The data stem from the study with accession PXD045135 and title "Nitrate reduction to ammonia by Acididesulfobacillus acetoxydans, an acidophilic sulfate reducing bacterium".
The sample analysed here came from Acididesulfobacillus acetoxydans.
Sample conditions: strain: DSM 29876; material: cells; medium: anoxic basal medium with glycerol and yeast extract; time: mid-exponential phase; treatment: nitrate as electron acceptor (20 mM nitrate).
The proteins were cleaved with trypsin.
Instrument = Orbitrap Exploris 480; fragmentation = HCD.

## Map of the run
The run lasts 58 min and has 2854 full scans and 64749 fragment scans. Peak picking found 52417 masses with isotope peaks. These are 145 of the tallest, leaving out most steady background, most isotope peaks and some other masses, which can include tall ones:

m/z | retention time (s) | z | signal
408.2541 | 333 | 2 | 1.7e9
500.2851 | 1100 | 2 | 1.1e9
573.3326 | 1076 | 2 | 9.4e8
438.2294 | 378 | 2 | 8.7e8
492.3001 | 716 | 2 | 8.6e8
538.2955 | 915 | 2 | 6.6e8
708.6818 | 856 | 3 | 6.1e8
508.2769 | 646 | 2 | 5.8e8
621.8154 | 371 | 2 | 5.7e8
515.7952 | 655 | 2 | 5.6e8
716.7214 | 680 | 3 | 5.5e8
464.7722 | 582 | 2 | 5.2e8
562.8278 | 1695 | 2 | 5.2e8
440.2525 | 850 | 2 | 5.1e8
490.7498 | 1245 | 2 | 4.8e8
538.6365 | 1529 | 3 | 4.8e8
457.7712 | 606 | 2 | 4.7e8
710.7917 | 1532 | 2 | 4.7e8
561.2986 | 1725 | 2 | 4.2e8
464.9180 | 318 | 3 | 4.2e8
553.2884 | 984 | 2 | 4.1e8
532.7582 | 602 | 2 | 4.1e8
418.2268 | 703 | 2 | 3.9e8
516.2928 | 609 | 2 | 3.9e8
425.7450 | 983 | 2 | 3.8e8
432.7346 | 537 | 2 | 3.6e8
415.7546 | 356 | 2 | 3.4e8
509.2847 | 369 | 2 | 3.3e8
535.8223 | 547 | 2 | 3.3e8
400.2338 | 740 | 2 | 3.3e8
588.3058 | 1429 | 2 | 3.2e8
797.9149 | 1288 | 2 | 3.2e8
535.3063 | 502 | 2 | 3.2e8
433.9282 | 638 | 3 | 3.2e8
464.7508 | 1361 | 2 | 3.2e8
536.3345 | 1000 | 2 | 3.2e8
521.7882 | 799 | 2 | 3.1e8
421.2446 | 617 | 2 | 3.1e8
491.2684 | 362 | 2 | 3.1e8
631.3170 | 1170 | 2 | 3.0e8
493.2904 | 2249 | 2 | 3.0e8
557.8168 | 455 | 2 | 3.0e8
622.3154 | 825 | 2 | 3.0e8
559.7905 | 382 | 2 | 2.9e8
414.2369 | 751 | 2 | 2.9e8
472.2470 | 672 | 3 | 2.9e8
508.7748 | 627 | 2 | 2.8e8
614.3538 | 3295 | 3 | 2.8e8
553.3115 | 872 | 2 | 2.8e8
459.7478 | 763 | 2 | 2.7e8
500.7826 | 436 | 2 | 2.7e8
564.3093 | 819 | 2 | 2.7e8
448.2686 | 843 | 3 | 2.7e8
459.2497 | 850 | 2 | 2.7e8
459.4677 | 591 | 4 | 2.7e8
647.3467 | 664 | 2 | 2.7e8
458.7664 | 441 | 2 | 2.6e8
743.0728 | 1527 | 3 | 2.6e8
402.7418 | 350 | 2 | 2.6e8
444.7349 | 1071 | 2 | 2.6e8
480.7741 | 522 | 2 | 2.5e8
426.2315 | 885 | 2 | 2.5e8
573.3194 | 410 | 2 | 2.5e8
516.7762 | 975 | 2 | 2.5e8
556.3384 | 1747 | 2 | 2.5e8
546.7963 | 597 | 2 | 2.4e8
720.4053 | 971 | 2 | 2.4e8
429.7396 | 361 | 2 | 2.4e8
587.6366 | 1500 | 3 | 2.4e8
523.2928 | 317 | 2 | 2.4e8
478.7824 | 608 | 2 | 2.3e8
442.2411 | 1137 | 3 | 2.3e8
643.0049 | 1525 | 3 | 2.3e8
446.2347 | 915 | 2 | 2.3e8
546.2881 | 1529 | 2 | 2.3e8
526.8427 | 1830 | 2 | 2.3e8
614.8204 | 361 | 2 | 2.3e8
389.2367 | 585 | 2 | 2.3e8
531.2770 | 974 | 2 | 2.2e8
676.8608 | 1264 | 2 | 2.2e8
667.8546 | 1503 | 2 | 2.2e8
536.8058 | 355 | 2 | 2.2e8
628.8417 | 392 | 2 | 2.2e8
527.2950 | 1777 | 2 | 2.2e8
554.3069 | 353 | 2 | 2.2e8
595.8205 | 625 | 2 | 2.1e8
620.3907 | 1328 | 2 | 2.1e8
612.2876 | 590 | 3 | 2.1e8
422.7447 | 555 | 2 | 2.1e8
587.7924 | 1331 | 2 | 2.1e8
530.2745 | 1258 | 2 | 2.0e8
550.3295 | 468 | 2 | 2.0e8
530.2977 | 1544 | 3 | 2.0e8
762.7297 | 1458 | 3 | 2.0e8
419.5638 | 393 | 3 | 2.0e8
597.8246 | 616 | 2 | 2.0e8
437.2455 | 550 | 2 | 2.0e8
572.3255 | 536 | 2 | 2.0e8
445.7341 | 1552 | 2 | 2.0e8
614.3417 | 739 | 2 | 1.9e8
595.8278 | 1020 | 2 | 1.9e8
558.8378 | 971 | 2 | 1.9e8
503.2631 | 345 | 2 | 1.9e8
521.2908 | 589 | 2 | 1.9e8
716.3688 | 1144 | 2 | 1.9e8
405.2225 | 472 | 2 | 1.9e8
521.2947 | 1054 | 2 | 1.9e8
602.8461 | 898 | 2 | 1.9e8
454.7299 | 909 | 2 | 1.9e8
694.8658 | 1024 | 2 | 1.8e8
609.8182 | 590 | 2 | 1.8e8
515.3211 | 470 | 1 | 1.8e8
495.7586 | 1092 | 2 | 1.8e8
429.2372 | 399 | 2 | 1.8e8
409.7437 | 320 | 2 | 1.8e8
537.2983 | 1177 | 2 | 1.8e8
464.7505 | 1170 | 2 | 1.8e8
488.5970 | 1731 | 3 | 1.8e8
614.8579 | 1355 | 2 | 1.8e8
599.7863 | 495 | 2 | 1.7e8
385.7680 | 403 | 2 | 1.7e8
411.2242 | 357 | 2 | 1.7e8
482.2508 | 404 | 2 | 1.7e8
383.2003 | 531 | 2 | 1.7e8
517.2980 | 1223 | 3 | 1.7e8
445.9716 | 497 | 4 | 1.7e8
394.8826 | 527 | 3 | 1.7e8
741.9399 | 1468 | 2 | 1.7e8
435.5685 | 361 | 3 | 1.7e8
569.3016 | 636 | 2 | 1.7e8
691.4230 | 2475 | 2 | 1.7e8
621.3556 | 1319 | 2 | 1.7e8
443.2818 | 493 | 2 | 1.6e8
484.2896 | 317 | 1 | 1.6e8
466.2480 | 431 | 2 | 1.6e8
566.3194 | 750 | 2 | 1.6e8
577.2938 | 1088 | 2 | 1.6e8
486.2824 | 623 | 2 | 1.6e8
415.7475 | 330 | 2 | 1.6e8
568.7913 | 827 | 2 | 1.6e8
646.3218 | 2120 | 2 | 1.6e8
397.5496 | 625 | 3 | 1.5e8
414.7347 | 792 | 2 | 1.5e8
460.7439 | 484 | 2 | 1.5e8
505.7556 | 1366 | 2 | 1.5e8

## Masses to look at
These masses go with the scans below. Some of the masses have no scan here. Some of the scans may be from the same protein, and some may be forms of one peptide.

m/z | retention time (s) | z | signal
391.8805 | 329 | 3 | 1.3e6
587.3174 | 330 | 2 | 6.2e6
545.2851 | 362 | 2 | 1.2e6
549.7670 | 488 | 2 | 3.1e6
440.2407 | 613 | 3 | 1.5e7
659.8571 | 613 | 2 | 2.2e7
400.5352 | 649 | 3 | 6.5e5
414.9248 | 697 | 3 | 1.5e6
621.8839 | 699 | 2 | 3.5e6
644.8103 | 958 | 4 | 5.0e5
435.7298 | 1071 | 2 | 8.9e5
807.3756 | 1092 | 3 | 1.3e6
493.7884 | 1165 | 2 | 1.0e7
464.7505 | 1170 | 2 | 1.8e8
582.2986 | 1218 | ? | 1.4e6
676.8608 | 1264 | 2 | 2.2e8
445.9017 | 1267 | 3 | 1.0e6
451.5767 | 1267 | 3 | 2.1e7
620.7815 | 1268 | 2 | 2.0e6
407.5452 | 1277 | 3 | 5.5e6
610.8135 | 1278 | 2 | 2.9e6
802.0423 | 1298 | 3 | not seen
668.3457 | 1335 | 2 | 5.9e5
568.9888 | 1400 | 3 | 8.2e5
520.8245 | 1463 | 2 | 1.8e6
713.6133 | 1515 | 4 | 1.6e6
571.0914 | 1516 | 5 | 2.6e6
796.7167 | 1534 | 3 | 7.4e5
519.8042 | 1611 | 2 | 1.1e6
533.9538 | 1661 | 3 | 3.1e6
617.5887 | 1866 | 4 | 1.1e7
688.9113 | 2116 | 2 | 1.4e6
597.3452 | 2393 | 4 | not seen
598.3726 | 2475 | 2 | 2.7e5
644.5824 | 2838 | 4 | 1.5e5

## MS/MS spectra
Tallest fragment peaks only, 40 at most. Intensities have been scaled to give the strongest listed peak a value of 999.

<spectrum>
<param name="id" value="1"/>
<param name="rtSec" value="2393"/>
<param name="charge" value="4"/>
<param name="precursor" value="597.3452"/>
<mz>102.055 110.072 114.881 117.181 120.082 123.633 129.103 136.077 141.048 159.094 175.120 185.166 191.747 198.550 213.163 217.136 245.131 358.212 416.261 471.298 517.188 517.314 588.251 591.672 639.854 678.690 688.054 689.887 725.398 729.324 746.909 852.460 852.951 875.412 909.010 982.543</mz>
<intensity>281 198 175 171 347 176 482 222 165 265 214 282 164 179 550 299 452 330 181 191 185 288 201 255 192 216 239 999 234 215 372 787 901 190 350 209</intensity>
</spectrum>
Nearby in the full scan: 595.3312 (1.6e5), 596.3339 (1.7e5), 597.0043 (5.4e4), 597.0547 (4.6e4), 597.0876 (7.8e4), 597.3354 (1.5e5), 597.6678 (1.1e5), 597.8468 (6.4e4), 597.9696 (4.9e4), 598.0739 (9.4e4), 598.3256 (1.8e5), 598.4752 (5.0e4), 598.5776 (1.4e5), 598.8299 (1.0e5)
Sequence: LVIPFLPNNPPRWPEVTAAVR, probability 90%
Peak labels:
175.120: y1+
416.261: y4+
517.314: y5+
689.887: y12++
746.909: y13++
852.460: y15++
909.010: y16++
982.543: y17++
725.398: y19+++
213.163: b2+
185.166: a2+
217.136: internal PF-CO
245.131: internal PF
471.298: internal IPFL
102.055: immonium E
120.082: immonium F
159.094: immonium W

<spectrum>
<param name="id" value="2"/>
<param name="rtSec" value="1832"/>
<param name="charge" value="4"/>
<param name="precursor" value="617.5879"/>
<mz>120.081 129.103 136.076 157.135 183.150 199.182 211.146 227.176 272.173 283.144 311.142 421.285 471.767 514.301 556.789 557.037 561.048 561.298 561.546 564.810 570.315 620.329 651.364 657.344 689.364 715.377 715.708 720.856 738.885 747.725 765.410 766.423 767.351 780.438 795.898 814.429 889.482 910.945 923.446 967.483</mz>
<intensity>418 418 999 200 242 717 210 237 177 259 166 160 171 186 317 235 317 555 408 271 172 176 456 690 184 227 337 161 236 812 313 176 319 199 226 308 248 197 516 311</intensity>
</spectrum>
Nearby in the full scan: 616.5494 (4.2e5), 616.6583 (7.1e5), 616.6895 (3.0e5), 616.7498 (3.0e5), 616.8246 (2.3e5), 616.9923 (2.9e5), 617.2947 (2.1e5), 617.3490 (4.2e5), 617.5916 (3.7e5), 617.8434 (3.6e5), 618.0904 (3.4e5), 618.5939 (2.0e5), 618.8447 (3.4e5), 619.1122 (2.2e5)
Sequence: LLPPIITENYGQWKYHEIPR, probability 99%
Peak labels:
272.173: y2+
514.301: y4+
651.364: y5+
814.429: y6+
471.767: y7++
564.810: y8++
657.344: y10++
738.885: y11++
795.898: y12++
910.945: y14++
967.483: y15++
715.377: y17+++
747.725: y18+++
561.048: y18++++
227.176: b2+
421.285: b4+
620.329: y9-NH3++
199.182: a2+
183.150: internal LP-CO
211.146: internal LP
136.076: immonium Y
561.298: y18++++ 13C
561.546: y18++++ 13C2
715.708: y17+++ 13C

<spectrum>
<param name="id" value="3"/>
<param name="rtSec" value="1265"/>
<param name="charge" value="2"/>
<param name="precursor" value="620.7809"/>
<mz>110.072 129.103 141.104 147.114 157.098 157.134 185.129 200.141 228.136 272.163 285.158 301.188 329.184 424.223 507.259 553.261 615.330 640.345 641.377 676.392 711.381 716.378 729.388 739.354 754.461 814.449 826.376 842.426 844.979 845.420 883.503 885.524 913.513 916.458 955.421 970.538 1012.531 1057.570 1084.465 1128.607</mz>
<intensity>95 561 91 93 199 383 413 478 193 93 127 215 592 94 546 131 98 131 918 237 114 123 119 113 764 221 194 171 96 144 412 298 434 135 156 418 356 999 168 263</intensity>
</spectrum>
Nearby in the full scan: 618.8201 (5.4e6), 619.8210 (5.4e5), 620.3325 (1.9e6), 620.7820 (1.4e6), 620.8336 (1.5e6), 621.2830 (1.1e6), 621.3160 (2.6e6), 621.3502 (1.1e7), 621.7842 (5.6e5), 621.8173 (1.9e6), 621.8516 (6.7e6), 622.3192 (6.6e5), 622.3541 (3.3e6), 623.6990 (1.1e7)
Sequence: GVEESWENYK, probability 99%
Peak labels:
147.114: y1+
424.223: y3+
553.261: y4+
739.354: y5+
826.376: y6+
955.421: y7+
1084.465: y8+
157.098: b2+
129.103: a2+
Another precursor seems to contribute: LASSELGRVPGGV (2+, m/z 621.35): b2+ 185.129, b3+ 272.163, y4+ 329.184, y7+ 641.377, y8+ 754.461, b8+ 814.449, y9+ 883.503, b9+ 913.513, y10+ 970.538, y11+ 1057.570, y12+ 1128.607

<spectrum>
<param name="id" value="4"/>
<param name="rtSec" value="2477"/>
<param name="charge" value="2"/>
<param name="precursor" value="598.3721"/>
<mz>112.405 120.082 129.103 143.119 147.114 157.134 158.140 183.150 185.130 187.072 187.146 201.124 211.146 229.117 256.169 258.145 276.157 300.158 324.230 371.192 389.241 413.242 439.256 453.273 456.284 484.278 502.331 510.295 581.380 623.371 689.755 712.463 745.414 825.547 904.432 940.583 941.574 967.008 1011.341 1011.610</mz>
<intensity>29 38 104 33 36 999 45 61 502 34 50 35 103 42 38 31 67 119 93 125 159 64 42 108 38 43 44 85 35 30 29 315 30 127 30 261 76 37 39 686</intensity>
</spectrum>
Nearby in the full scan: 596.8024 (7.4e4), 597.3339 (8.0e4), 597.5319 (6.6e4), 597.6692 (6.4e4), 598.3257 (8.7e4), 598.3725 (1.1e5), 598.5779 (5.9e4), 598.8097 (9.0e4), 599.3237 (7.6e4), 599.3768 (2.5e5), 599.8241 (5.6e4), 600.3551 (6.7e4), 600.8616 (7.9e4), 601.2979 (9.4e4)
Sequence: LAVVLDVPLEK, probability 90%
Peak labels:
147.114: y1+
276.157: y2+
389.241: y3+
1011.610: y9+
185.130: b2+
129.103: y1-H2O+
258.145: y2-H2O+
157.134: a2+
183.150: internal PL-CO
211.146: internal PL
439.256: internal VPLE
158.140: a2+ 13C

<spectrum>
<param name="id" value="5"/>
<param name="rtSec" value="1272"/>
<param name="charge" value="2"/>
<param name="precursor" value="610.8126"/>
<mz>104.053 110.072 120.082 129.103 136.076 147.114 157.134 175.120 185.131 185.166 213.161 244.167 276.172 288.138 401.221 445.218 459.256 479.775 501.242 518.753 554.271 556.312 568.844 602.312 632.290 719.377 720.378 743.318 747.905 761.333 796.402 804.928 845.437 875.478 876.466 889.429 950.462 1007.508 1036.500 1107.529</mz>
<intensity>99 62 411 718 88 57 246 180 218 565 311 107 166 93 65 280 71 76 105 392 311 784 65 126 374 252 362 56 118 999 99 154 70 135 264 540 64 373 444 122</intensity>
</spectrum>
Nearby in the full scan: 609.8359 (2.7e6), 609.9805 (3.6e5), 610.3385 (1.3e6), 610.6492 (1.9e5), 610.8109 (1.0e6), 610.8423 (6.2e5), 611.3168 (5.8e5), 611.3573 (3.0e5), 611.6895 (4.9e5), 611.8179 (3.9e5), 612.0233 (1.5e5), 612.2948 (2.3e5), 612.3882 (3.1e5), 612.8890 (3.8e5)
Sequence: LAFKEMYYR, probability 99%
Peak labels:
175.120: y1+
632.290: y4+
761.333: y5+
889.429: y6+
445.218: y6++
1036.500: y7+
518.753: y7++
1107.529: y8+
554.271: y8++
185.131: b2+
720.378: b6+
743.318: y5-H2O+
157.134: a2+
276.172: internal FK
104.053: immonium M
120.082: immonium F
136.076: immonium Y
Another precursor seems to contribute: VIMGVYPPSAGK (2+, m/z 609.83): y1+ 147.114, b2+ 213.161, b4+ 401.221, y5+ 459.256, y6+ 556.312, y7+ 719.377

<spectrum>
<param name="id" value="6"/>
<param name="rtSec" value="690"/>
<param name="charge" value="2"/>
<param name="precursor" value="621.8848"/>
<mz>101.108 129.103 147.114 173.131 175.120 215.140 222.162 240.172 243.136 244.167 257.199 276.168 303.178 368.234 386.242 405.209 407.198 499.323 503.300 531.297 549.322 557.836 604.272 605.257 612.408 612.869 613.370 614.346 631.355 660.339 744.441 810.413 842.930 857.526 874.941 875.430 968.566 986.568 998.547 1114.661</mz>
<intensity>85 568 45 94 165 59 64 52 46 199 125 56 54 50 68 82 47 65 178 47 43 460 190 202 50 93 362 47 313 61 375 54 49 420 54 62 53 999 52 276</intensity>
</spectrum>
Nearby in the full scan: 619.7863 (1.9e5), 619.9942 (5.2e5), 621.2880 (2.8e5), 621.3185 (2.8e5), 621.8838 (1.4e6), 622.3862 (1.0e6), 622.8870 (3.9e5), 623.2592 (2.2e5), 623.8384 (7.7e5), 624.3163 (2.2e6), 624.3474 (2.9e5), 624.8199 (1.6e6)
Sequence: KKELLQSLQR, probability 99%
Peak labels:
175.120: y1+
303.178: y2+
503.300: y4+
631.355: y5+
744.441: y6+
857.526: y7+
986.568: y8+
1114.661: y9+
557.836: y9++
257.199: b2+
386.242: b3+
499.323: b4+
612.408: b5+
968.566: y8-H2O+
549.322: y9-NH3++
240.172: b2-NH3+
368.234: b3-H2O+
101.108: a1+
613.370: precursor-NH3++
215.140: internal EL-CO
243.136: internal EL

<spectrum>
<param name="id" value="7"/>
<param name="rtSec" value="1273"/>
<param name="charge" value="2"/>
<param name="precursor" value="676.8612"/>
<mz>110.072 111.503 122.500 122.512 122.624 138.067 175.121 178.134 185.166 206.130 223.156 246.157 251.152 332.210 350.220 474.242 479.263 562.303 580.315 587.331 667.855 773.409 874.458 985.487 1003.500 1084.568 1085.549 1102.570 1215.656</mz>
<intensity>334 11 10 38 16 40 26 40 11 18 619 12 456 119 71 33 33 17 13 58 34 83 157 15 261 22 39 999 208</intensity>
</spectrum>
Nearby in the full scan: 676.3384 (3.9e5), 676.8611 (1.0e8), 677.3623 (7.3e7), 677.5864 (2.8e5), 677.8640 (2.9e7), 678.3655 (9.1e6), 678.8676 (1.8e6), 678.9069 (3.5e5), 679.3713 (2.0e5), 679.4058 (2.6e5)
Sequence: HIVETWLNNAR, probability 99%
Peak labels:
175.121: y1+
246.157: y2+
474.242: y4+
587.331: y5+
773.409: y6+
874.458: y7+
1003.500: y8+
1102.570: y9+
1215.656: y10+
251.152: b2+
350.220: b3+
479.263: b4+
580.315: b5+
985.487: y8-H2O+
1084.568: y9-H2O+
1085.549: y9-NH3+
332.210: b3-H2O+
562.303: b5-H2O+
223.156: a2+
667.855: precursor-H2O++
110.072: immonium H

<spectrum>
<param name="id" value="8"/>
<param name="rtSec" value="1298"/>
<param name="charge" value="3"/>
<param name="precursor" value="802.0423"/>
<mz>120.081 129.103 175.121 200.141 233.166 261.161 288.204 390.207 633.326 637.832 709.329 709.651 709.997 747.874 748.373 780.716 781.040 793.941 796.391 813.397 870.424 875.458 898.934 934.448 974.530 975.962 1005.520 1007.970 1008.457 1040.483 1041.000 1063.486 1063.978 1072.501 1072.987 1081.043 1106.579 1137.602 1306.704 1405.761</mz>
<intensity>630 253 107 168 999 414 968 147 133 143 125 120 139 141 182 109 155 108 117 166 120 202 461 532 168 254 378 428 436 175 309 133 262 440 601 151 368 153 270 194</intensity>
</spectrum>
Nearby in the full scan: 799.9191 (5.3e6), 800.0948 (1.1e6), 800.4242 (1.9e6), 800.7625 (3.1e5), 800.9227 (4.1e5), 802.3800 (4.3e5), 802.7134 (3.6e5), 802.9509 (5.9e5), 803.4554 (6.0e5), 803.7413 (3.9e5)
Sequence: FLEM[Oxidation]AGNMGYHYVNKTEDIR, probability 99%
Peak labels:
175.121: y1+
288.204: y2+
633.326: y5+
875.458: y7+
974.530: y8+
1137.602: y9+
637.832: y10++
747.874: y12++
813.397: y13++
870.424: y14++
898.934: y15++
934.448: y16++
1007.970: y17++
1072.501: y18++
261.161: b2+
390.207: b3+
975.962: y17-CH4SO++
1040.483: y18-CH4SO++
1063.486: y18-H2O++
1063.978: y18-NH3++
233.166: a2+
780.716: precursor-CH4SO+++
120.081: immonium F
748.373: y12++ 13C

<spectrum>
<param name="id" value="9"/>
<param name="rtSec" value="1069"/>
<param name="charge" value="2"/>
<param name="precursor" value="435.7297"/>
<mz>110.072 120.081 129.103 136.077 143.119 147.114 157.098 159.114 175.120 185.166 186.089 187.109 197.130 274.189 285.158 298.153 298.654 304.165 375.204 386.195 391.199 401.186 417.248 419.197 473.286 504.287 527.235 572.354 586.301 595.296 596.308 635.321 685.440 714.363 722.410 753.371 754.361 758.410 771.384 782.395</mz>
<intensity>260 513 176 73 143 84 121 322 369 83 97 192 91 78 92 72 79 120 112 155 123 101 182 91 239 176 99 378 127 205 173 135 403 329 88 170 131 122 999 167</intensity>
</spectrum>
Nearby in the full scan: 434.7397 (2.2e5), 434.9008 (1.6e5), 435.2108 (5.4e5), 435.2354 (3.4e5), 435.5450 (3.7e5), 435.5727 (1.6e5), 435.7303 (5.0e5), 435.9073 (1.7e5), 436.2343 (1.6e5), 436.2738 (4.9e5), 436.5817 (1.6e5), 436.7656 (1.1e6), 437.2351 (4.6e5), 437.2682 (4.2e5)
Sequence: VGE[Dehydrated]WIER, probability 90%
Peak labels:
175.120: y1+
304.165: y2+
417.248: y3+
714.363: y5+
771.384: y6+
386.195: y6++
157.098: b2+
586.301: y4-NH3+
753.371: y6-H2O+
754.361: y6-NH3+
129.103: a2+

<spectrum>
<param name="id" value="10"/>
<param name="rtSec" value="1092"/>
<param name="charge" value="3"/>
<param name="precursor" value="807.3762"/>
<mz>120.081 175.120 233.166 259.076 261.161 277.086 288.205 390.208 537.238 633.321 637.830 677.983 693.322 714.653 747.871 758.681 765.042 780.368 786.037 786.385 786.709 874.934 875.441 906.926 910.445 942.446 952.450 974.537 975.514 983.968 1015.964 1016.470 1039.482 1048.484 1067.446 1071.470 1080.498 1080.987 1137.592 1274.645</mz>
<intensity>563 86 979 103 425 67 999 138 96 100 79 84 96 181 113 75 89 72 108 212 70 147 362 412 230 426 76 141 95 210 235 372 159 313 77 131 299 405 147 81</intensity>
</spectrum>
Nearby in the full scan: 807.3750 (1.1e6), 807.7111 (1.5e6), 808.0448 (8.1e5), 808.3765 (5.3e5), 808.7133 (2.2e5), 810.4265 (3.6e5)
Against scan 8, the neutral mass is about 16.00 Da heavier. Shared peaks include scan 8's b3+, y1+, y2+, y5+, y8+, y9+, y10++ and y12++. Shifted by that mass, divided by the ion's charge: that scan's y15++ to 906.926, y16++ to 942.446, y17++ to 1015.964, y18++ to 1080.498.
Sequence: FLEM[Oxidation]AGNM[Oxidation]GYHYVNKTEDIR, probability 99%
Peak labels:
175.120: y1+
288.205: y2+
633.321: y5+
974.537: y8+
1137.592: y9+
1274.645: y10+
637.830: y10++
747.871: y12++
906.926: y15++
942.446: y16++
1015.964: y17++
1080.498: y18++
261.161: b2+
390.208: b3+
537.238: b4+
910.445: y16-CH4SO++
983.968: y17-CH4SO++
1048.484: y18-CH4SO++
1071.470: y18-H2O++
233.166: a2+
259.076: internal EM[Oxidation]-H2O
277.086: internal EM[Oxidation]
120.081: immonium F
1016.470: y17++ 13C

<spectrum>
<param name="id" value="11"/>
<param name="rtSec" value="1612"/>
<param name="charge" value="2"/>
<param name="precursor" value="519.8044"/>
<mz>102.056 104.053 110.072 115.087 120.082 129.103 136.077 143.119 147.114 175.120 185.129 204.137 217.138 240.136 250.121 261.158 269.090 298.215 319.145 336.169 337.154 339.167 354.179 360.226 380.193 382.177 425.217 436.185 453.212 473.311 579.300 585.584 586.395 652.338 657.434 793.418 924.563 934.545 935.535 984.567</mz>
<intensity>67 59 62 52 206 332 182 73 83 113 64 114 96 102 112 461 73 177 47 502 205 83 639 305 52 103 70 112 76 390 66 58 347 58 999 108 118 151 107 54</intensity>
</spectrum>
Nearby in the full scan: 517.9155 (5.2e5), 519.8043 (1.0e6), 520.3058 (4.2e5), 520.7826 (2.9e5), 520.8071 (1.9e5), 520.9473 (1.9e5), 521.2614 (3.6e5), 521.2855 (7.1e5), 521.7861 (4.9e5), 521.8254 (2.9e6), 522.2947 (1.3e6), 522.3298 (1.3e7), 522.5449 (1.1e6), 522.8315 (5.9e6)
Sequence: ND[Dehydrated]GIAILVGGK, probability 85%; alternatively something unlisted, probability 15%
Peak labels:
147.114: y1+
204.137: y2+
261.158: y3+
360.226: y4+
473.311: y5+
586.395: y6+
657.434: y7+
924.563: y10+
269.090: b3+
382.177: b4+
453.212: b5+
129.103: y1-H2O+
436.185: b5-NH3+
354.179: a4+
425.217: a5+
185.129: internal IA
298.215: internal IAI
339.167: internal D[Dehydrated]GIA

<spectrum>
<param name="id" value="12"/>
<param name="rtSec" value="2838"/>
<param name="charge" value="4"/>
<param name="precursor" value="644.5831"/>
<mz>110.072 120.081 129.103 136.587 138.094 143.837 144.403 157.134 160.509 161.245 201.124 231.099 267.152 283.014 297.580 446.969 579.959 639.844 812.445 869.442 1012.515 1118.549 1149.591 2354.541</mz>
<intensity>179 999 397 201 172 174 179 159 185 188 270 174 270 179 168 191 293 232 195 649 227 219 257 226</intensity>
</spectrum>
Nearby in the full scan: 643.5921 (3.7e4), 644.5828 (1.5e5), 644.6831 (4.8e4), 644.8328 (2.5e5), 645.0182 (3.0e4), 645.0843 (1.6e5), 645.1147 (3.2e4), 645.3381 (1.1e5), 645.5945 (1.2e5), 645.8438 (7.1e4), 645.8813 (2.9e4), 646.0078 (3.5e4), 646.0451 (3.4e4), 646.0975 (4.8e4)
Sequence: FFSLTEIPFTDKHIDDFIFSR, probability 60%; alternatively something unlisted, probability 40%
Peak labels:
1012.515: y8+
1149.591: y9+
869.442: y14++
579.959: y14+++
267.152: a2+
201.124: internal SL
231.099: internal TE
110.072: immonium H
120.081: immonium F

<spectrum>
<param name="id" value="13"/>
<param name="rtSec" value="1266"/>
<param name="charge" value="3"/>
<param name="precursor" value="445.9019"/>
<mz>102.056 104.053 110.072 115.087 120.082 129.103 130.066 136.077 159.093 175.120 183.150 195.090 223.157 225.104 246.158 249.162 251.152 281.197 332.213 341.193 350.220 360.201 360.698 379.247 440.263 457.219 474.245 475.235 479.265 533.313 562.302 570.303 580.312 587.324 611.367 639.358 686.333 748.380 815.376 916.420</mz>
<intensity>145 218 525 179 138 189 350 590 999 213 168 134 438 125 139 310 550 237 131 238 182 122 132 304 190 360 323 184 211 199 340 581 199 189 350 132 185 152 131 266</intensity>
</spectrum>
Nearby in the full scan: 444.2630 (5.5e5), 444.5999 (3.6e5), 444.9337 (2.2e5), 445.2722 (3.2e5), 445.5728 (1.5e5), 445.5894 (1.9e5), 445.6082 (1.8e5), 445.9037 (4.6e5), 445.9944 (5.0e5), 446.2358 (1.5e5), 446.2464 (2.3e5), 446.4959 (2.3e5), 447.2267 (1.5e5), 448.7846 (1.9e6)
Sequence: unknown

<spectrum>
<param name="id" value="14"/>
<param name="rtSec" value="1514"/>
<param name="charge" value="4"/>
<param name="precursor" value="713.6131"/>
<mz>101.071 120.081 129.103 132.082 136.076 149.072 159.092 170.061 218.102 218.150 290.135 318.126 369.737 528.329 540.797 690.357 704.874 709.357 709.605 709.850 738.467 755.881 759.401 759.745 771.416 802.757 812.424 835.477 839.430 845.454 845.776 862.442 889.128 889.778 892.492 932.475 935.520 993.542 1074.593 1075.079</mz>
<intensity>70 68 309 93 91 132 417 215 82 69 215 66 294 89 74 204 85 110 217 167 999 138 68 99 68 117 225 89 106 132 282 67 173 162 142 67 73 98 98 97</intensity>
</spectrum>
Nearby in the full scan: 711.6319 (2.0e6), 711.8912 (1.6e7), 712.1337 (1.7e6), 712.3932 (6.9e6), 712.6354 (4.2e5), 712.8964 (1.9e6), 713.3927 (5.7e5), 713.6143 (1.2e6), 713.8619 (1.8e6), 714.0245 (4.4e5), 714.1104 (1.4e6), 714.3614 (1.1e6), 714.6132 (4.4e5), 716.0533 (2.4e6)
Sequence: WMEEQYDSLKEGKFDQVPLQKPR, probability 90%
Peak labels:
528.329: y4+
738.467: y6+
369.737: y6++
771.416: y13++
835.477: y14++
935.520: y16++
1074.593: y18++
759.401: y19+++
845.454: y21+++
889.128: y22+++
318.126: b2+
290.135: a2+
709.357: precursor-NH3++++
101.071: immonium Q
120.081: immonium F
136.076: immonium Y
159.092: immonium W
709.605: precursor-NH3++++ 13C
709.850: precursor-NH3++++ 13C2

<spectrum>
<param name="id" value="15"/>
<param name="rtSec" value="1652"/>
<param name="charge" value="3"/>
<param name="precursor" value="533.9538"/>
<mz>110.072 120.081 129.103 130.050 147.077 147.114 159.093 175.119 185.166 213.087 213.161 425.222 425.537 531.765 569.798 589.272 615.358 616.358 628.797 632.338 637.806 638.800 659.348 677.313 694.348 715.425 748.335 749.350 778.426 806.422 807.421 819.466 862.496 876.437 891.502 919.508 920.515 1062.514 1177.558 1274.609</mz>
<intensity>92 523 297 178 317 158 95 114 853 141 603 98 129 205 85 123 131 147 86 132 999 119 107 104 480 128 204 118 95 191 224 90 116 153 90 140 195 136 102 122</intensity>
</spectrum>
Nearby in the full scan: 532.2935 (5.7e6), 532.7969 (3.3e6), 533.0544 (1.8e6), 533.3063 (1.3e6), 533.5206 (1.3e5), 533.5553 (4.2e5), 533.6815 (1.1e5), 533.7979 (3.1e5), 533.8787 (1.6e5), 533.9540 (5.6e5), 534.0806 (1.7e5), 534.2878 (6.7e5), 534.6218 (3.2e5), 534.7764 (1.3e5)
Sequence: LVLPDWKAHDFMK, probability 99%
Peak labels:
147.114: y1+
425.222: y3+
677.313: y5+
748.335: y6+
876.437: y7+
1062.514: y8+
531.765: y8++
1177.558: y9+
589.272: y9++
1274.609: y10+
637.806: y10++
425.537: y10+++
694.348: y11++
213.161: b2+
129.103: y1-H2O+
628.797: y10-H2O++
185.166: a2+
213.087: internal PD
110.072: immonium H
120.081: immonium F
159.093: immonium W

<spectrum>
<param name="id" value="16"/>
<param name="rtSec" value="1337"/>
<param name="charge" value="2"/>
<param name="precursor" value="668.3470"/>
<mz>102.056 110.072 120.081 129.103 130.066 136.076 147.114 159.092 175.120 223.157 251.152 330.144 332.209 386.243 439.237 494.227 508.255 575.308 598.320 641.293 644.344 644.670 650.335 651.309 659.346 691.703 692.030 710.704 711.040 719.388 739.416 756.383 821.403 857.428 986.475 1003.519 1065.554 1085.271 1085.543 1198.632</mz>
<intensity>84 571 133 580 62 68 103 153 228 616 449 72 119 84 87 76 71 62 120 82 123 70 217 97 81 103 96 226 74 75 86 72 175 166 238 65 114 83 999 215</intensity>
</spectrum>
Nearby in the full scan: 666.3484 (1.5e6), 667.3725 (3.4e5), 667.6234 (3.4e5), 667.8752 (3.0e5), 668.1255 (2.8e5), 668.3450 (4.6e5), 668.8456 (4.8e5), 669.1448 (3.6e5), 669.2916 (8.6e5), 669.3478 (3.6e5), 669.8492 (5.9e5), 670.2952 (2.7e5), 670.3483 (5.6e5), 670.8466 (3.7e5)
Sequence: HIVETWLN[Ammonia-loss]NAR, probability 35%; alternatively HIVETWLNN[Ammonia-loss]AR, probability 35%; alternatively something unlisted, probability 30%
Peak labels under the best match:
175.120: y1+
756.383: y6+
857.428: y7+
986.475: y8+
1085.543: y9+
1198.632: y10+
251.152: b2+
332.209: b3-H2O+
223.157: a2+
659.346: precursor-H2O++
102.056: immonium E
110.072: immonium H
159.092: immonium W

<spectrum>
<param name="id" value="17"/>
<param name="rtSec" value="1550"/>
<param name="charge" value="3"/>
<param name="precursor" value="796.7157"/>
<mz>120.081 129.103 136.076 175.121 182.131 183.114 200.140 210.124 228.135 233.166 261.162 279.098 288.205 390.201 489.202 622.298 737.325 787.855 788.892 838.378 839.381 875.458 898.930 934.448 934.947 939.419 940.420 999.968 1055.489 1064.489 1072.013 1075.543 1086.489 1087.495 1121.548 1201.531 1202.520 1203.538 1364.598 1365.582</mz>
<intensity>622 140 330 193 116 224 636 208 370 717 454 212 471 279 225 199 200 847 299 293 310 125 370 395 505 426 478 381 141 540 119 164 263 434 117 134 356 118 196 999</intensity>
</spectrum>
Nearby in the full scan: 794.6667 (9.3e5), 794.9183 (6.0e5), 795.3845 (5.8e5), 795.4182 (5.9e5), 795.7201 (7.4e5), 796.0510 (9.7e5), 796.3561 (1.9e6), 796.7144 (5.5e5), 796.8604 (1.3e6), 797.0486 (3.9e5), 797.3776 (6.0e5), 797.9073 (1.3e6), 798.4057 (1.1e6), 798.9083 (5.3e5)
Compared with scan 8, the neutral mass is about 15.98 Da lighter. Recurring here: scan 8's b2+, b3+, y1+, y2+, y7+, y15++ and y16++. Shifted by that mass, divided by the ion's charge: scan 8's y17++ to 999.968, y18++ to 1064.489.
Sequence: FLEMAGNMGYHYVNKTEDIR, probability 90%
Peak labels:
175.121: y1+
288.205: y2+
875.458: y7+
898.930: y15++
934.448: y16++
999.968: y17++
1064.489: y18++
261.162: b2+
390.201: b3+
1055.489: y18-H2O++
233.166: a2+
120.081: immonium F
136.076: immonium Y
934.947: y16++ 13C
Another precursor seems to contribute: QVYDFTTDNGEFR (2+, m/z 796.35): b2+ 228.135, y5+ 622.298, y6+ 737.325, y7+ 838.378, y8+ 939.419, y9+ 1086.489

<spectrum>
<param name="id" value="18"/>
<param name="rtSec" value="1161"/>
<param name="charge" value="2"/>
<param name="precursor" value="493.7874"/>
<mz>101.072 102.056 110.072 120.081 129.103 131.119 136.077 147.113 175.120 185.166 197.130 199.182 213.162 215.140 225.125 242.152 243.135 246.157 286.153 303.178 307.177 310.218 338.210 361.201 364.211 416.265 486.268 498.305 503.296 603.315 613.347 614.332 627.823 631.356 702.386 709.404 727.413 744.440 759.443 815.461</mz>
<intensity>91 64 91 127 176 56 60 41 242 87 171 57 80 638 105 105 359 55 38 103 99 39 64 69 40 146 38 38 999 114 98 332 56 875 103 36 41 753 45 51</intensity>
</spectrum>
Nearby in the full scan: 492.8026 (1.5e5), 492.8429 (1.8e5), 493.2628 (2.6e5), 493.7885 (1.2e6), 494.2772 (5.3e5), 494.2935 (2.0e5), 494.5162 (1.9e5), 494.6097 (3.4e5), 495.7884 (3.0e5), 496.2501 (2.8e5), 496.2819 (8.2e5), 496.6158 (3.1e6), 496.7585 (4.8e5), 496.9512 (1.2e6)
Against scan 6, this peptide measures about 256.19 Da lighter. Shared peaks include scan 6's y1+, y2+, y4+, y5+ and y6+. Shifted by that mass: scan 6's b4+ to 243.135 (b2+ here).
Sequence: ELLQSLQR, probability 99%
Peak labels:
175.120: y1+
303.178: y2+
416.265: y3+
503.296: y4+
631.356: y5+
744.440: y6+
243.135: b2+
286.153: y2-NH3+
486.268: y4-NH3+
613.347: y5-H2O+
614.332: y5-NH3+
307.177: y5-H2O++
727.413: y6-NH3+
364.211: y6-NH3++
225.125: b2-H2O+
338.210: b3-H2O+
102.056: a1+
215.140: a2+
242.152: internal LQ
101.072: immonium Q

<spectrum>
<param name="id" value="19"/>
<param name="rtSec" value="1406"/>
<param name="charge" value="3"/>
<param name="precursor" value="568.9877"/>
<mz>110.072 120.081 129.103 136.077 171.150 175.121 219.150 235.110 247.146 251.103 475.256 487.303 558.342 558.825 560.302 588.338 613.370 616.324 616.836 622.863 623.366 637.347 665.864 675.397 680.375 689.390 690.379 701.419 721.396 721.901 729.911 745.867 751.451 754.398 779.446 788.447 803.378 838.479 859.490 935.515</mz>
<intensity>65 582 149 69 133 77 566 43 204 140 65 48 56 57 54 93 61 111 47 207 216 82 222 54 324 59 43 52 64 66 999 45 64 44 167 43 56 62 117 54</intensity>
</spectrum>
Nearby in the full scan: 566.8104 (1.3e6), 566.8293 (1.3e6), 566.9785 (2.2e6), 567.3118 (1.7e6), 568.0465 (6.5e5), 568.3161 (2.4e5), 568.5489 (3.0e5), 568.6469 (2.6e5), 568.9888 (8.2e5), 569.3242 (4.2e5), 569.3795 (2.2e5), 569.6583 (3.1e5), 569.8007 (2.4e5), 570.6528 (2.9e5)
Sequence: FVVDEAFRPEVIRK, probability 90%
Peak labels:
558.342: y9++
622.863: y10++
680.375: y11++
729.911: y12++
779.446: y13++
247.146: b2+
129.103: y1-H2O+
721.396: y12-NH3++
219.150: a2+
120.081: immonium F
623.366: y10++ 13C
721.901: y12-NH3++ 13C

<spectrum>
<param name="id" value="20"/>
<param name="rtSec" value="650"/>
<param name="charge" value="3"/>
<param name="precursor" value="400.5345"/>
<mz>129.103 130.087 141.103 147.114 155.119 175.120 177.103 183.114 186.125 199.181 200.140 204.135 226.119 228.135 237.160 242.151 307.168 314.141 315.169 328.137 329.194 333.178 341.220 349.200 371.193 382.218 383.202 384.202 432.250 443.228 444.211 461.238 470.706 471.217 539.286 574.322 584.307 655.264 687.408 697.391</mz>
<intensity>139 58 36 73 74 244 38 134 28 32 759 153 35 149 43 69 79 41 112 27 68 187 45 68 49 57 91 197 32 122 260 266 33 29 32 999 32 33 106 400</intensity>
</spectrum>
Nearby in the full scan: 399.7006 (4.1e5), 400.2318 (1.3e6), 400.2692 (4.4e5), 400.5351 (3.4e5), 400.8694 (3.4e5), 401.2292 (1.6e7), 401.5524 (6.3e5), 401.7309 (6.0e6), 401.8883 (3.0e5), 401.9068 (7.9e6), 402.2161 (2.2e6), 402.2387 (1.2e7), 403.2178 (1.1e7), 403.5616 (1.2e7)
Sequence: DMRDHLN[Deamidated]GIK, probability 60%; alternatively something unlisted, probability 40%
Peak labels:
147.114: y1+
432.250: y4+
655.264: b5+
328.137: b5++
470.706: b8++
129.103: y1-H2O+
130.087: y1-NH3+

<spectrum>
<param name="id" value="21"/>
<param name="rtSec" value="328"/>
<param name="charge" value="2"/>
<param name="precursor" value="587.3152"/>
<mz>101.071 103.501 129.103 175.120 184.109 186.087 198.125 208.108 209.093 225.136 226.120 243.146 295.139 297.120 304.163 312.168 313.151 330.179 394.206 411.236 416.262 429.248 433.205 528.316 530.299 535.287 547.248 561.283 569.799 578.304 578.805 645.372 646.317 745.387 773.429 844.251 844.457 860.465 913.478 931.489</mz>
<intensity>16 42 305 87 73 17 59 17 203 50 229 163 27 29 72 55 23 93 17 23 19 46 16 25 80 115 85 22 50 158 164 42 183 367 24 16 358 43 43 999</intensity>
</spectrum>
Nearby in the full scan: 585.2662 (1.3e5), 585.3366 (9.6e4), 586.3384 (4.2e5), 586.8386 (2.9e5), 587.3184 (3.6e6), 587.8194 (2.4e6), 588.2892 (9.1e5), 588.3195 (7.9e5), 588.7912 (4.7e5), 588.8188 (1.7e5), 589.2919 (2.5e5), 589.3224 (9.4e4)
Sequence: NKSVVVNEER, probability 99%
Peak labels:
175.120: y1+
304.163: y2+
433.205: y3+
547.248: y4+
646.317: y5+
745.387: y6+
844.457: y7+
931.489: y8+
530.299: y9++
243.146: b2+
330.179: b3+
429.248: b4+
528.316: b5+
913.478: y8-H2O+
225.136: b2-H2O+
226.120: b2-NH3+
312.168: b3-H2O+
313.151: b3-NH3+
411.236: b4-H2O+
578.805: precursor-NH3++
Another precursor seems to contribute: QGQSQTQLQR (2+, m/z 587.30): b2+ 186.087, y3+ 416.262, y5+ 645.372, y6+ 773.429, y7+ 860.465

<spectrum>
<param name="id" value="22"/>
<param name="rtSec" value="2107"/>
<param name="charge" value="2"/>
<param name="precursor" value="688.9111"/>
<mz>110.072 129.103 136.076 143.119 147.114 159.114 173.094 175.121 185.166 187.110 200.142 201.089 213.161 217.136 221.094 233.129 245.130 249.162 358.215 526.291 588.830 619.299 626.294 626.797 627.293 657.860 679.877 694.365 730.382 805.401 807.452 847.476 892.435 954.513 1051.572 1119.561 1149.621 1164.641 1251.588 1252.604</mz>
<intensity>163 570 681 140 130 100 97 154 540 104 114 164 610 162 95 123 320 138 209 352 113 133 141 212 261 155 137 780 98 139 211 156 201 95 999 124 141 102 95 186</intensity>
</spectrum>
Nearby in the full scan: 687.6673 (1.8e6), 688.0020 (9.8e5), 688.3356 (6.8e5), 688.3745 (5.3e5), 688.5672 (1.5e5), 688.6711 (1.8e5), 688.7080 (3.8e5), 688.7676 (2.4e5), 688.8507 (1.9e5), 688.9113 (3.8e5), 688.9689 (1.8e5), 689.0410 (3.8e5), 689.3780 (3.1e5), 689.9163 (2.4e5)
Sequence: LVIPFLPNNPPR, probability 99%
Peak labels:
175.121: y1+
694.365: y6+
807.452: y7+
954.513: y8+
1051.572: y9+
526.291: y9++
1164.641: y10+
213.161: b2+
185.166: a2+
217.136: internal PF-CO
245.130: internal PF
358.215: internal IPF
Another precursor seems to contribute: VLVEKFDIGGISSVEDDLK (3+, m/z 688.37): y1+ 147.114, y5+ 619.299, y7+ 805.401, y8+ 892.435, y11+ 1119.561

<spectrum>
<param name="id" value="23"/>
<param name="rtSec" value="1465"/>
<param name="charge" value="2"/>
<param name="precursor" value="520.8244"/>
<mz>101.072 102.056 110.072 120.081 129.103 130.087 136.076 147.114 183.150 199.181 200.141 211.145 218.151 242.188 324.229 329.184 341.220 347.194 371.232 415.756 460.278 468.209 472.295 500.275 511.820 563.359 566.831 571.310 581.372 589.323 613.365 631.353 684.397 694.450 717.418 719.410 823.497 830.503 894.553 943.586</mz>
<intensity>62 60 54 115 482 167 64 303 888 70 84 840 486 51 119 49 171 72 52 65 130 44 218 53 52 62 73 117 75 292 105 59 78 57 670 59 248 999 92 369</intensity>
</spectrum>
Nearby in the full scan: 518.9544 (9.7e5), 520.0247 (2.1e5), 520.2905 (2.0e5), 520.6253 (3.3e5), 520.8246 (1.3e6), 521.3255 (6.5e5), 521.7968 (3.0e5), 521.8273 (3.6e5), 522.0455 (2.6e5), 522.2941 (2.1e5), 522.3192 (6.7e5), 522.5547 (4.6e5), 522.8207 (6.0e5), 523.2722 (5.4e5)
Sequence: PLIKELEAK, probability 99%
Peak labels:
147.114: y1+
218.151: y2+
347.194: y3+
460.278: y4+
589.323: y5+
717.418: y6+
830.503: y7+
415.756: y7++
943.586: y8+
472.295: y8++
211.145: b2+
324.229: b3+
581.372: b5+
694.450: b6+
823.497: b7+
129.103: y1-H2O+
130.087: y1-NH3+
200.141: y2-H2O+
329.184: y3-H2O+
571.310: y5-H2O+
563.359: b5-H2O+
183.150: a2+
511.820: precursor-H2O++
242.188: internal IK
371.232: internal IKE
500.275: internal KELE
102.056: immonium E

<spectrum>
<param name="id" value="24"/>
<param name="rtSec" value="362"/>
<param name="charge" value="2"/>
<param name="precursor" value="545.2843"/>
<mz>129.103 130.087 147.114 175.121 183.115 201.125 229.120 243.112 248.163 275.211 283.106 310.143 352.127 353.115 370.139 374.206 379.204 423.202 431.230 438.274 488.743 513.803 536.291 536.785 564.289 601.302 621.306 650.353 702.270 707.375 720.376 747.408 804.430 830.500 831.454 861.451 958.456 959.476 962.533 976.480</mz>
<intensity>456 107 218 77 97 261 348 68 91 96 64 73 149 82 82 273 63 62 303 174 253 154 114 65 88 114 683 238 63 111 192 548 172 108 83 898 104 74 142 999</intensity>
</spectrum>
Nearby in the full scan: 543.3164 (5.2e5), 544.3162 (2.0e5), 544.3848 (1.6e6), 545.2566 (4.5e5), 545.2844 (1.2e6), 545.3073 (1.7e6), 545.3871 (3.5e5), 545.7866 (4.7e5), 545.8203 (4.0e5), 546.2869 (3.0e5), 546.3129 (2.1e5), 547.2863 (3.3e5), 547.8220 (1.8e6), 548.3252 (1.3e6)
Sequence: IDGGPPDYKK, probability 99%
Peak labels:
147.114: y1+
275.211: y2+
438.274: y3+
650.353: y5+
747.408: y6+
374.206: y6++
804.430: y7+
861.451: y8+
431.230: y8++
976.480: y9+
488.743: y9++
229.120: b2+
129.103: y1-H2O+
130.087: y1-NH3+
201.125: a2+
310.143: internal PPD
601.302: internal PPDYK

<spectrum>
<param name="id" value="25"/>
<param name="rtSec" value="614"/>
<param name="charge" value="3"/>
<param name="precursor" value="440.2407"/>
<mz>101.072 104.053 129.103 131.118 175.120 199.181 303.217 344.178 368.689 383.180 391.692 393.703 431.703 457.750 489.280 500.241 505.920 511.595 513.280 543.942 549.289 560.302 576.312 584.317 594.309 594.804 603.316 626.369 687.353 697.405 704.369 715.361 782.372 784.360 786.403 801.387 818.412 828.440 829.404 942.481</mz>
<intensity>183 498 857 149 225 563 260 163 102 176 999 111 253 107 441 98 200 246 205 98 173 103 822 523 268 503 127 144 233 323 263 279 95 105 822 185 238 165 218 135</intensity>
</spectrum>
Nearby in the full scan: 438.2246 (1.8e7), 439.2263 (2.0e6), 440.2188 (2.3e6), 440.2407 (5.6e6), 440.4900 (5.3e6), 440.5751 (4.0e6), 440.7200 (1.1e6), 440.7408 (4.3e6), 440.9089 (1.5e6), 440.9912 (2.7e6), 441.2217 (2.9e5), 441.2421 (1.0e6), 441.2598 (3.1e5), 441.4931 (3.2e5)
Sequence: IQYKPEGENLK, probability 90%
Peak labels:
560.302: y5+
786.403: y7+
393.703: y7++
457.750: y8++
603.316: y10++
129.103: y1-H2O+
594.309: y10-H2O++
594.804: y10-NH3++
101.072: immonium Q

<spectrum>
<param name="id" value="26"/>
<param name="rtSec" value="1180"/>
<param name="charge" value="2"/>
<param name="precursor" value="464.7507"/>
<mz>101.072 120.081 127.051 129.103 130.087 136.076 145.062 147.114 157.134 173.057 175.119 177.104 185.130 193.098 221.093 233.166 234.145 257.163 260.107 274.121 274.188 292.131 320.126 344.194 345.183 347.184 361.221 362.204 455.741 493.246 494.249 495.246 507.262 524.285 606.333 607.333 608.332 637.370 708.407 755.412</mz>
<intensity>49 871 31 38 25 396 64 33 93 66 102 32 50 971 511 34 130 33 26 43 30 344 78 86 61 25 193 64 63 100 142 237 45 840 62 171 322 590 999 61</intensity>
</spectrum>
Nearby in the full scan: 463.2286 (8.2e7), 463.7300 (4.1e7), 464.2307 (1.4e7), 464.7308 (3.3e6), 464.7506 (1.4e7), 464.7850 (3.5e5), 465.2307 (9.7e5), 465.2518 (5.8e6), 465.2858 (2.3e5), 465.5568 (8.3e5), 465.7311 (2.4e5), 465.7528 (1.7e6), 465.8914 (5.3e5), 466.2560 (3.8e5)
Sequence: GYALYSVR, probability 99%
Peak labels:
175.119: y1+
274.188: y2+
361.221: y3+
524.285: y4+
637.370: y5+
708.407: y6+
221.093: b2+
292.131: b3+
257.163: y2-NH3+
344.194: y3-NH3+
507.262: y4-NH3+
274.121: b3-H2O+
193.098: a2+
455.741: precursor-H2O++
157.134: internal AL-CO
185.130: internal AL
136.076: immonium Y
Another precursor seems to contribute: DGFLMQSK (2+, m/z 463.23): y1+ 147.114, b2+ 173.057, y2+ 234.145, b3+ 320.126, y3+ 362.204, y4+ 493.246, y5+ 606.333

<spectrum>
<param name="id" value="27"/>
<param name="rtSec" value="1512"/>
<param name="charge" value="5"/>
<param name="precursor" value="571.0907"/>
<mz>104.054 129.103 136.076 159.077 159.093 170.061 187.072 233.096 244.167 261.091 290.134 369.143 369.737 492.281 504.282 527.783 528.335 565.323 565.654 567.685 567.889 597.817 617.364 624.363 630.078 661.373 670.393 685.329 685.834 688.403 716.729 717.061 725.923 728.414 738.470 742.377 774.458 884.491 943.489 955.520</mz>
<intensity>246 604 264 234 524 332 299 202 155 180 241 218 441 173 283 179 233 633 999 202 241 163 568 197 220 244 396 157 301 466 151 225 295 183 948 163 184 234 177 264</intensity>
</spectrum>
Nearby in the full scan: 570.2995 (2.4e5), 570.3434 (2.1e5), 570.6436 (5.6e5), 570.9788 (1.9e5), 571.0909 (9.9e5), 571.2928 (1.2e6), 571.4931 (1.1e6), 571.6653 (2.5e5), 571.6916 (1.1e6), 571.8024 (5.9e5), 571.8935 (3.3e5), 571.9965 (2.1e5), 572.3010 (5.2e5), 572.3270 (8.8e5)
Same neutral mass as scan 14, at another charge and at about the same time. The peaks in common include that scan's y4+, y6+ and y6++.
Sequence: WMEEQYDSLKEGKFDQVPLQKPR, probability 60%; alternatively something unlisted, probability 40%
Peak labels:
528.335: y4+
738.470: y6+
369.737: y6++
716.729: y18+++
290.134: a2+
567.685: precursor-NH3^5
104.054: immonium M
136.076: immonium Y
159.093: immonium W
567.889: precursor-NH3^5 13C
717.061: y18+++ 13C

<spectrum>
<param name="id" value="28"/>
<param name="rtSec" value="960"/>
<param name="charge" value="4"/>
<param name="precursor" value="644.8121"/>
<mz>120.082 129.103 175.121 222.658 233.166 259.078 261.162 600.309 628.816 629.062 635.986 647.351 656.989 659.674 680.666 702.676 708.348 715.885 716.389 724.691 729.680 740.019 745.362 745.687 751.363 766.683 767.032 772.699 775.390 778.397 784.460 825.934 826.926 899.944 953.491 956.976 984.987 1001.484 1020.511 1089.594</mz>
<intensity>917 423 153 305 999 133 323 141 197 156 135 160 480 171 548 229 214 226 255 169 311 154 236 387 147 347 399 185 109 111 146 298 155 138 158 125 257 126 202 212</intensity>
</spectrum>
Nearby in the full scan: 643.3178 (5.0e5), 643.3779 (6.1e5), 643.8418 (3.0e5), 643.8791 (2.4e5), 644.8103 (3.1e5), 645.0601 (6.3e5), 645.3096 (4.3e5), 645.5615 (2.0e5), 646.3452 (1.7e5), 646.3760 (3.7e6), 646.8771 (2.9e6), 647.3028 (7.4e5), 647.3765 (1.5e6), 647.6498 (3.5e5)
Against scan 10, this peptide measures about 156.11 Da heavier. Shared peaks include that scan's b2+ and y1+. Shifted by that mass, divided by the ion's charge: scan 10's y10++ to 715.885 (y11++ here), y12++ to 825.934 (y13++ here), y15++ to 984.987 (y16++ here), y16++ to 1020.511 (y17++ here).
Sequence: FLEM[Oxidation]AGNM[Oxidation]GYHYVNKTEDIRR, probability 90%
Peak labels:
175.121: y1+
222.658: y3++
647.351: y10++
715.885: y11++
825.934: y13++
984.987: y16++
656.989: y16+++
1020.511: y17++
680.666: y17+++
729.680: y18+++
772.699: y19+++
261.162: b2+
233.166: a2+
628.816: precursor-CH4SO++++
120.082: immonium F
629.062: precursor-CH4SO++++ 13C
716.389: y11++ 13C

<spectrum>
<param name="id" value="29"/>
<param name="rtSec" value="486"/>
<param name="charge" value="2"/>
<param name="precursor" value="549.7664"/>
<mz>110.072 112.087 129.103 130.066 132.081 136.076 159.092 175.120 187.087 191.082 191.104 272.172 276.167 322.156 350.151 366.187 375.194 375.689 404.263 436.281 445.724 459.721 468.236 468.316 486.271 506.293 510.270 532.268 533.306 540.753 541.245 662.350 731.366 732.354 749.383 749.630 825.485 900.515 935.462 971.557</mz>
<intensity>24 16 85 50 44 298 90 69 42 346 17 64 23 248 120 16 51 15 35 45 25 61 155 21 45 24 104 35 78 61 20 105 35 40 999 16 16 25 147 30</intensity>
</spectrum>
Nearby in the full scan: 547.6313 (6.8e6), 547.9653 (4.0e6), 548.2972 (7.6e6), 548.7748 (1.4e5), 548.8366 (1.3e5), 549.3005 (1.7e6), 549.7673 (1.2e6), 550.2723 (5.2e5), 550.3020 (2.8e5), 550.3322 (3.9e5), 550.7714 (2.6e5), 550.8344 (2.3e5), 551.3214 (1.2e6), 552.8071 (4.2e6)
Sequence: YWSEEKTR, probability 99%
Peak labels:
175.120: y1+
276.167: y2+
404.263: y3+
533.306: y4+
662.350: y5+
749.383: y6+
375.194: y6++
935.462: y7+
468.236: y7++
350.151: b2+
731.366: y6-H2O+
732.354: y6-NH3+
366.187: y6-H2O++
459.721: y7-NH3++
322.156: a2+
112.087: immonium R-NH3
136.076: immonium Y
159.092: immonium W

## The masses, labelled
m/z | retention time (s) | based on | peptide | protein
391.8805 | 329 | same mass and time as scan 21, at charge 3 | NKSVVVNEER | Sulfite reductase (NADPH) (A0A8S0X3E4)
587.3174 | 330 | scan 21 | NKSVVVNEER | Sulfite reductase (NADPH) (A0A8S0X3E4)
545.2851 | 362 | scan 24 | IDGGPPDYKK | Sulfite reductase (NADPH) (A0A8S0X3E4)
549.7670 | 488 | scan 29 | YWSEEKTR | CRISPR-associated protein APE2256 (A0A8S0WQR9)
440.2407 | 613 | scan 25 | IQYKPEGENLK | CRISPR-associated protein APE2256 (A0A8S0WQR9)
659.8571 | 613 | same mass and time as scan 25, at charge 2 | IQYKPEGENLK | CRISPR-associated protein APE2256 (A0A8S0WQR9)
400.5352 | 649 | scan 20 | DMRDHLN[Deamidated]GIK (uncertain) | CRISPR-associated protein APE2256 (A0A8S0WQR9), if the peptide is right
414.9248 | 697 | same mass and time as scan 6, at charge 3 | KKELLQSLQR | CRISPR-associated protein APE2256 (A0A8S0WQR9)
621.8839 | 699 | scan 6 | KKELLQSLQR | CRISPR-associated protein APE2256 (A0A8S0WQR9)
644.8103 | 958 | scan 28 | FLEM[Oxidation]AGNM[Oxidation]GYHYVNKTEDIRR | FAD-dependent pyridine nucleotide-disulfide oxidoreductase (A0A8S0WHM5)
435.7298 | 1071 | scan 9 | VGE[Dehydrated]WIER | Sulfite reductase (NADPH) (A0A8S0X3E4)
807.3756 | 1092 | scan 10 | FLEM[Oxidation]AGNM[Oxidation]GYHYVNKTEDIR | FAD-dependent pyridine nucleotide-disulfide oxidoreductase (A0A8S0WHM5)
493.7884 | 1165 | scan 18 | ELLQSLQR | CRISPR-associated protein APE2256 (A0A8S0WQR9)
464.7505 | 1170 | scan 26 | GYALYSVR | Sulfite reductase (NADPH) (A0A8S0X3E4)
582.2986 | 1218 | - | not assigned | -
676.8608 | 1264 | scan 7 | HIVETWLNNAR | Sulfite reductase (NADPH) (A0A8S0X3E4)
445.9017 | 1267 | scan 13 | not assigned | -
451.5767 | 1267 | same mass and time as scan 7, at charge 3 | HIVETWLNNAR | Sulfite reductase (NADPH) (A0A8S0X3E4)
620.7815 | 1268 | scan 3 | GVEESWENYK | CRISPR-associated protein APE2256 (A0A8S0WQR9)
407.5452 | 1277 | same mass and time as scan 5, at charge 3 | LAFKEMYYR | FAD-dependent pyridine nucleotide-disulfide oxidoreductase (A0A8S0WHM5)
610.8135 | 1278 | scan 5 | LAFKEMYYR | FAD-dependent pyridine nucleotide-disulfide oxidoreductase (A0A8S0WHM5)
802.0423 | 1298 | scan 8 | FLEM[Oxidation]AGNMGYHYVNKTEDIR | FAD-dependent pyridine nucleotide-disulfide oxidoreductase (A0A8S0WHM5)
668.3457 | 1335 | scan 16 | HIVETWLN[Ammonia-loss]NAR (only a guess) | Sulfite reductase (NADPH) (A0A8S0X3E4), if the peptide is right
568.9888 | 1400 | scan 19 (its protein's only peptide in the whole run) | FVVDEAFRPEVIRK | queE (rests on one peptide)
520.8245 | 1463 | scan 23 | PLIKELEAK | Sulfite reductase (NADPH) (A0A8S0X3E4)
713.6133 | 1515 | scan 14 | WMEEQYDSLKEGKFDQVPLQKPR | CRISPR-associated protein APE2256 (A0A8S0WQR9)
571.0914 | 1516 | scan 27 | WMEEQYDSLKEGKFDQVPLQKPR (uncertain) | CRISPR-associated protein APE2256 (A0A8S0WQR9), if the peptide is right
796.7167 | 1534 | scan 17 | FLEMAGNMGYHYVNKTEDIR | FAD-dependent pyridine nucleotide-disulfide oxidoreductase (A0A8S0WHM5)
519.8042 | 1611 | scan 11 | ND[Dehydrated]GIAILVGGK | Sulfite reductase (NADPH) (A0A8S0X3E4)
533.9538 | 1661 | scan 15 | LVLPDWKAHDFMK | FAD-dependent pyridine nucleotide-disulfide oxidoreductase (A0A8S0WHM5)
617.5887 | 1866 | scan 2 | LLPPIITENYGQWKYHEIPR | Sulfite reductase (NADPH) (A0A8S0X3E4)
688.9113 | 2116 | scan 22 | LVIPFLPNNPPR | Sulfite reductase (NADPH) (A0A8S0X3E4)
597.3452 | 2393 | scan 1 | LVIPFLPNNPPRWPEVTAAVR | Sulfite reductase (NADPH) (A0A8S0X3E4)
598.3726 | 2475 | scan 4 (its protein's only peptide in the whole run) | LAVVLDVPLEK | Cro/C1-type HTH domain profile (A0A8S0VWH0) (rests on one peptide)
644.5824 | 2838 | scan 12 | FFSLTEIPFTDKHIDDFIFSR (uncertain) | Sulfite reductase (NADPH) (A0A8S0X3E4), if the peptide is right

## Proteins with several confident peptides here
- Scans 1, 2, 7, 9, 11, 21, 22, 23, 24 and 26: 10 peptides of Sulfite reductase (NADPH) (DEACI_0669, A0A8S0X3E4). These scans cover residues 4-33, 44-51, 98-106, 220-229, 250-260, 273-304 and 309-315 of its 352 residues. Scans 12 and 16 may belong here too.
- Scans 3, 6, 14, 18, 25 and 29: 6 peptides of CRISPR-associated protein APE2256 (DEACI_0431, A0A8S0WQR9). These scans cover residues 222-231, 282-299, 342-352 and 371-393 of its 394 residues. Scans 20 and 27 may belong here too.
- Scans 5, 8, 10, 15, 17 and 28: 4 peptides of FAD-dependent pyridine nucleotide-disulfide oxidoreductase (DEACI_0789, A0A8S0WHM5). These scans cover residues 232-252, 272-284 and 396-404 of its 425 residues.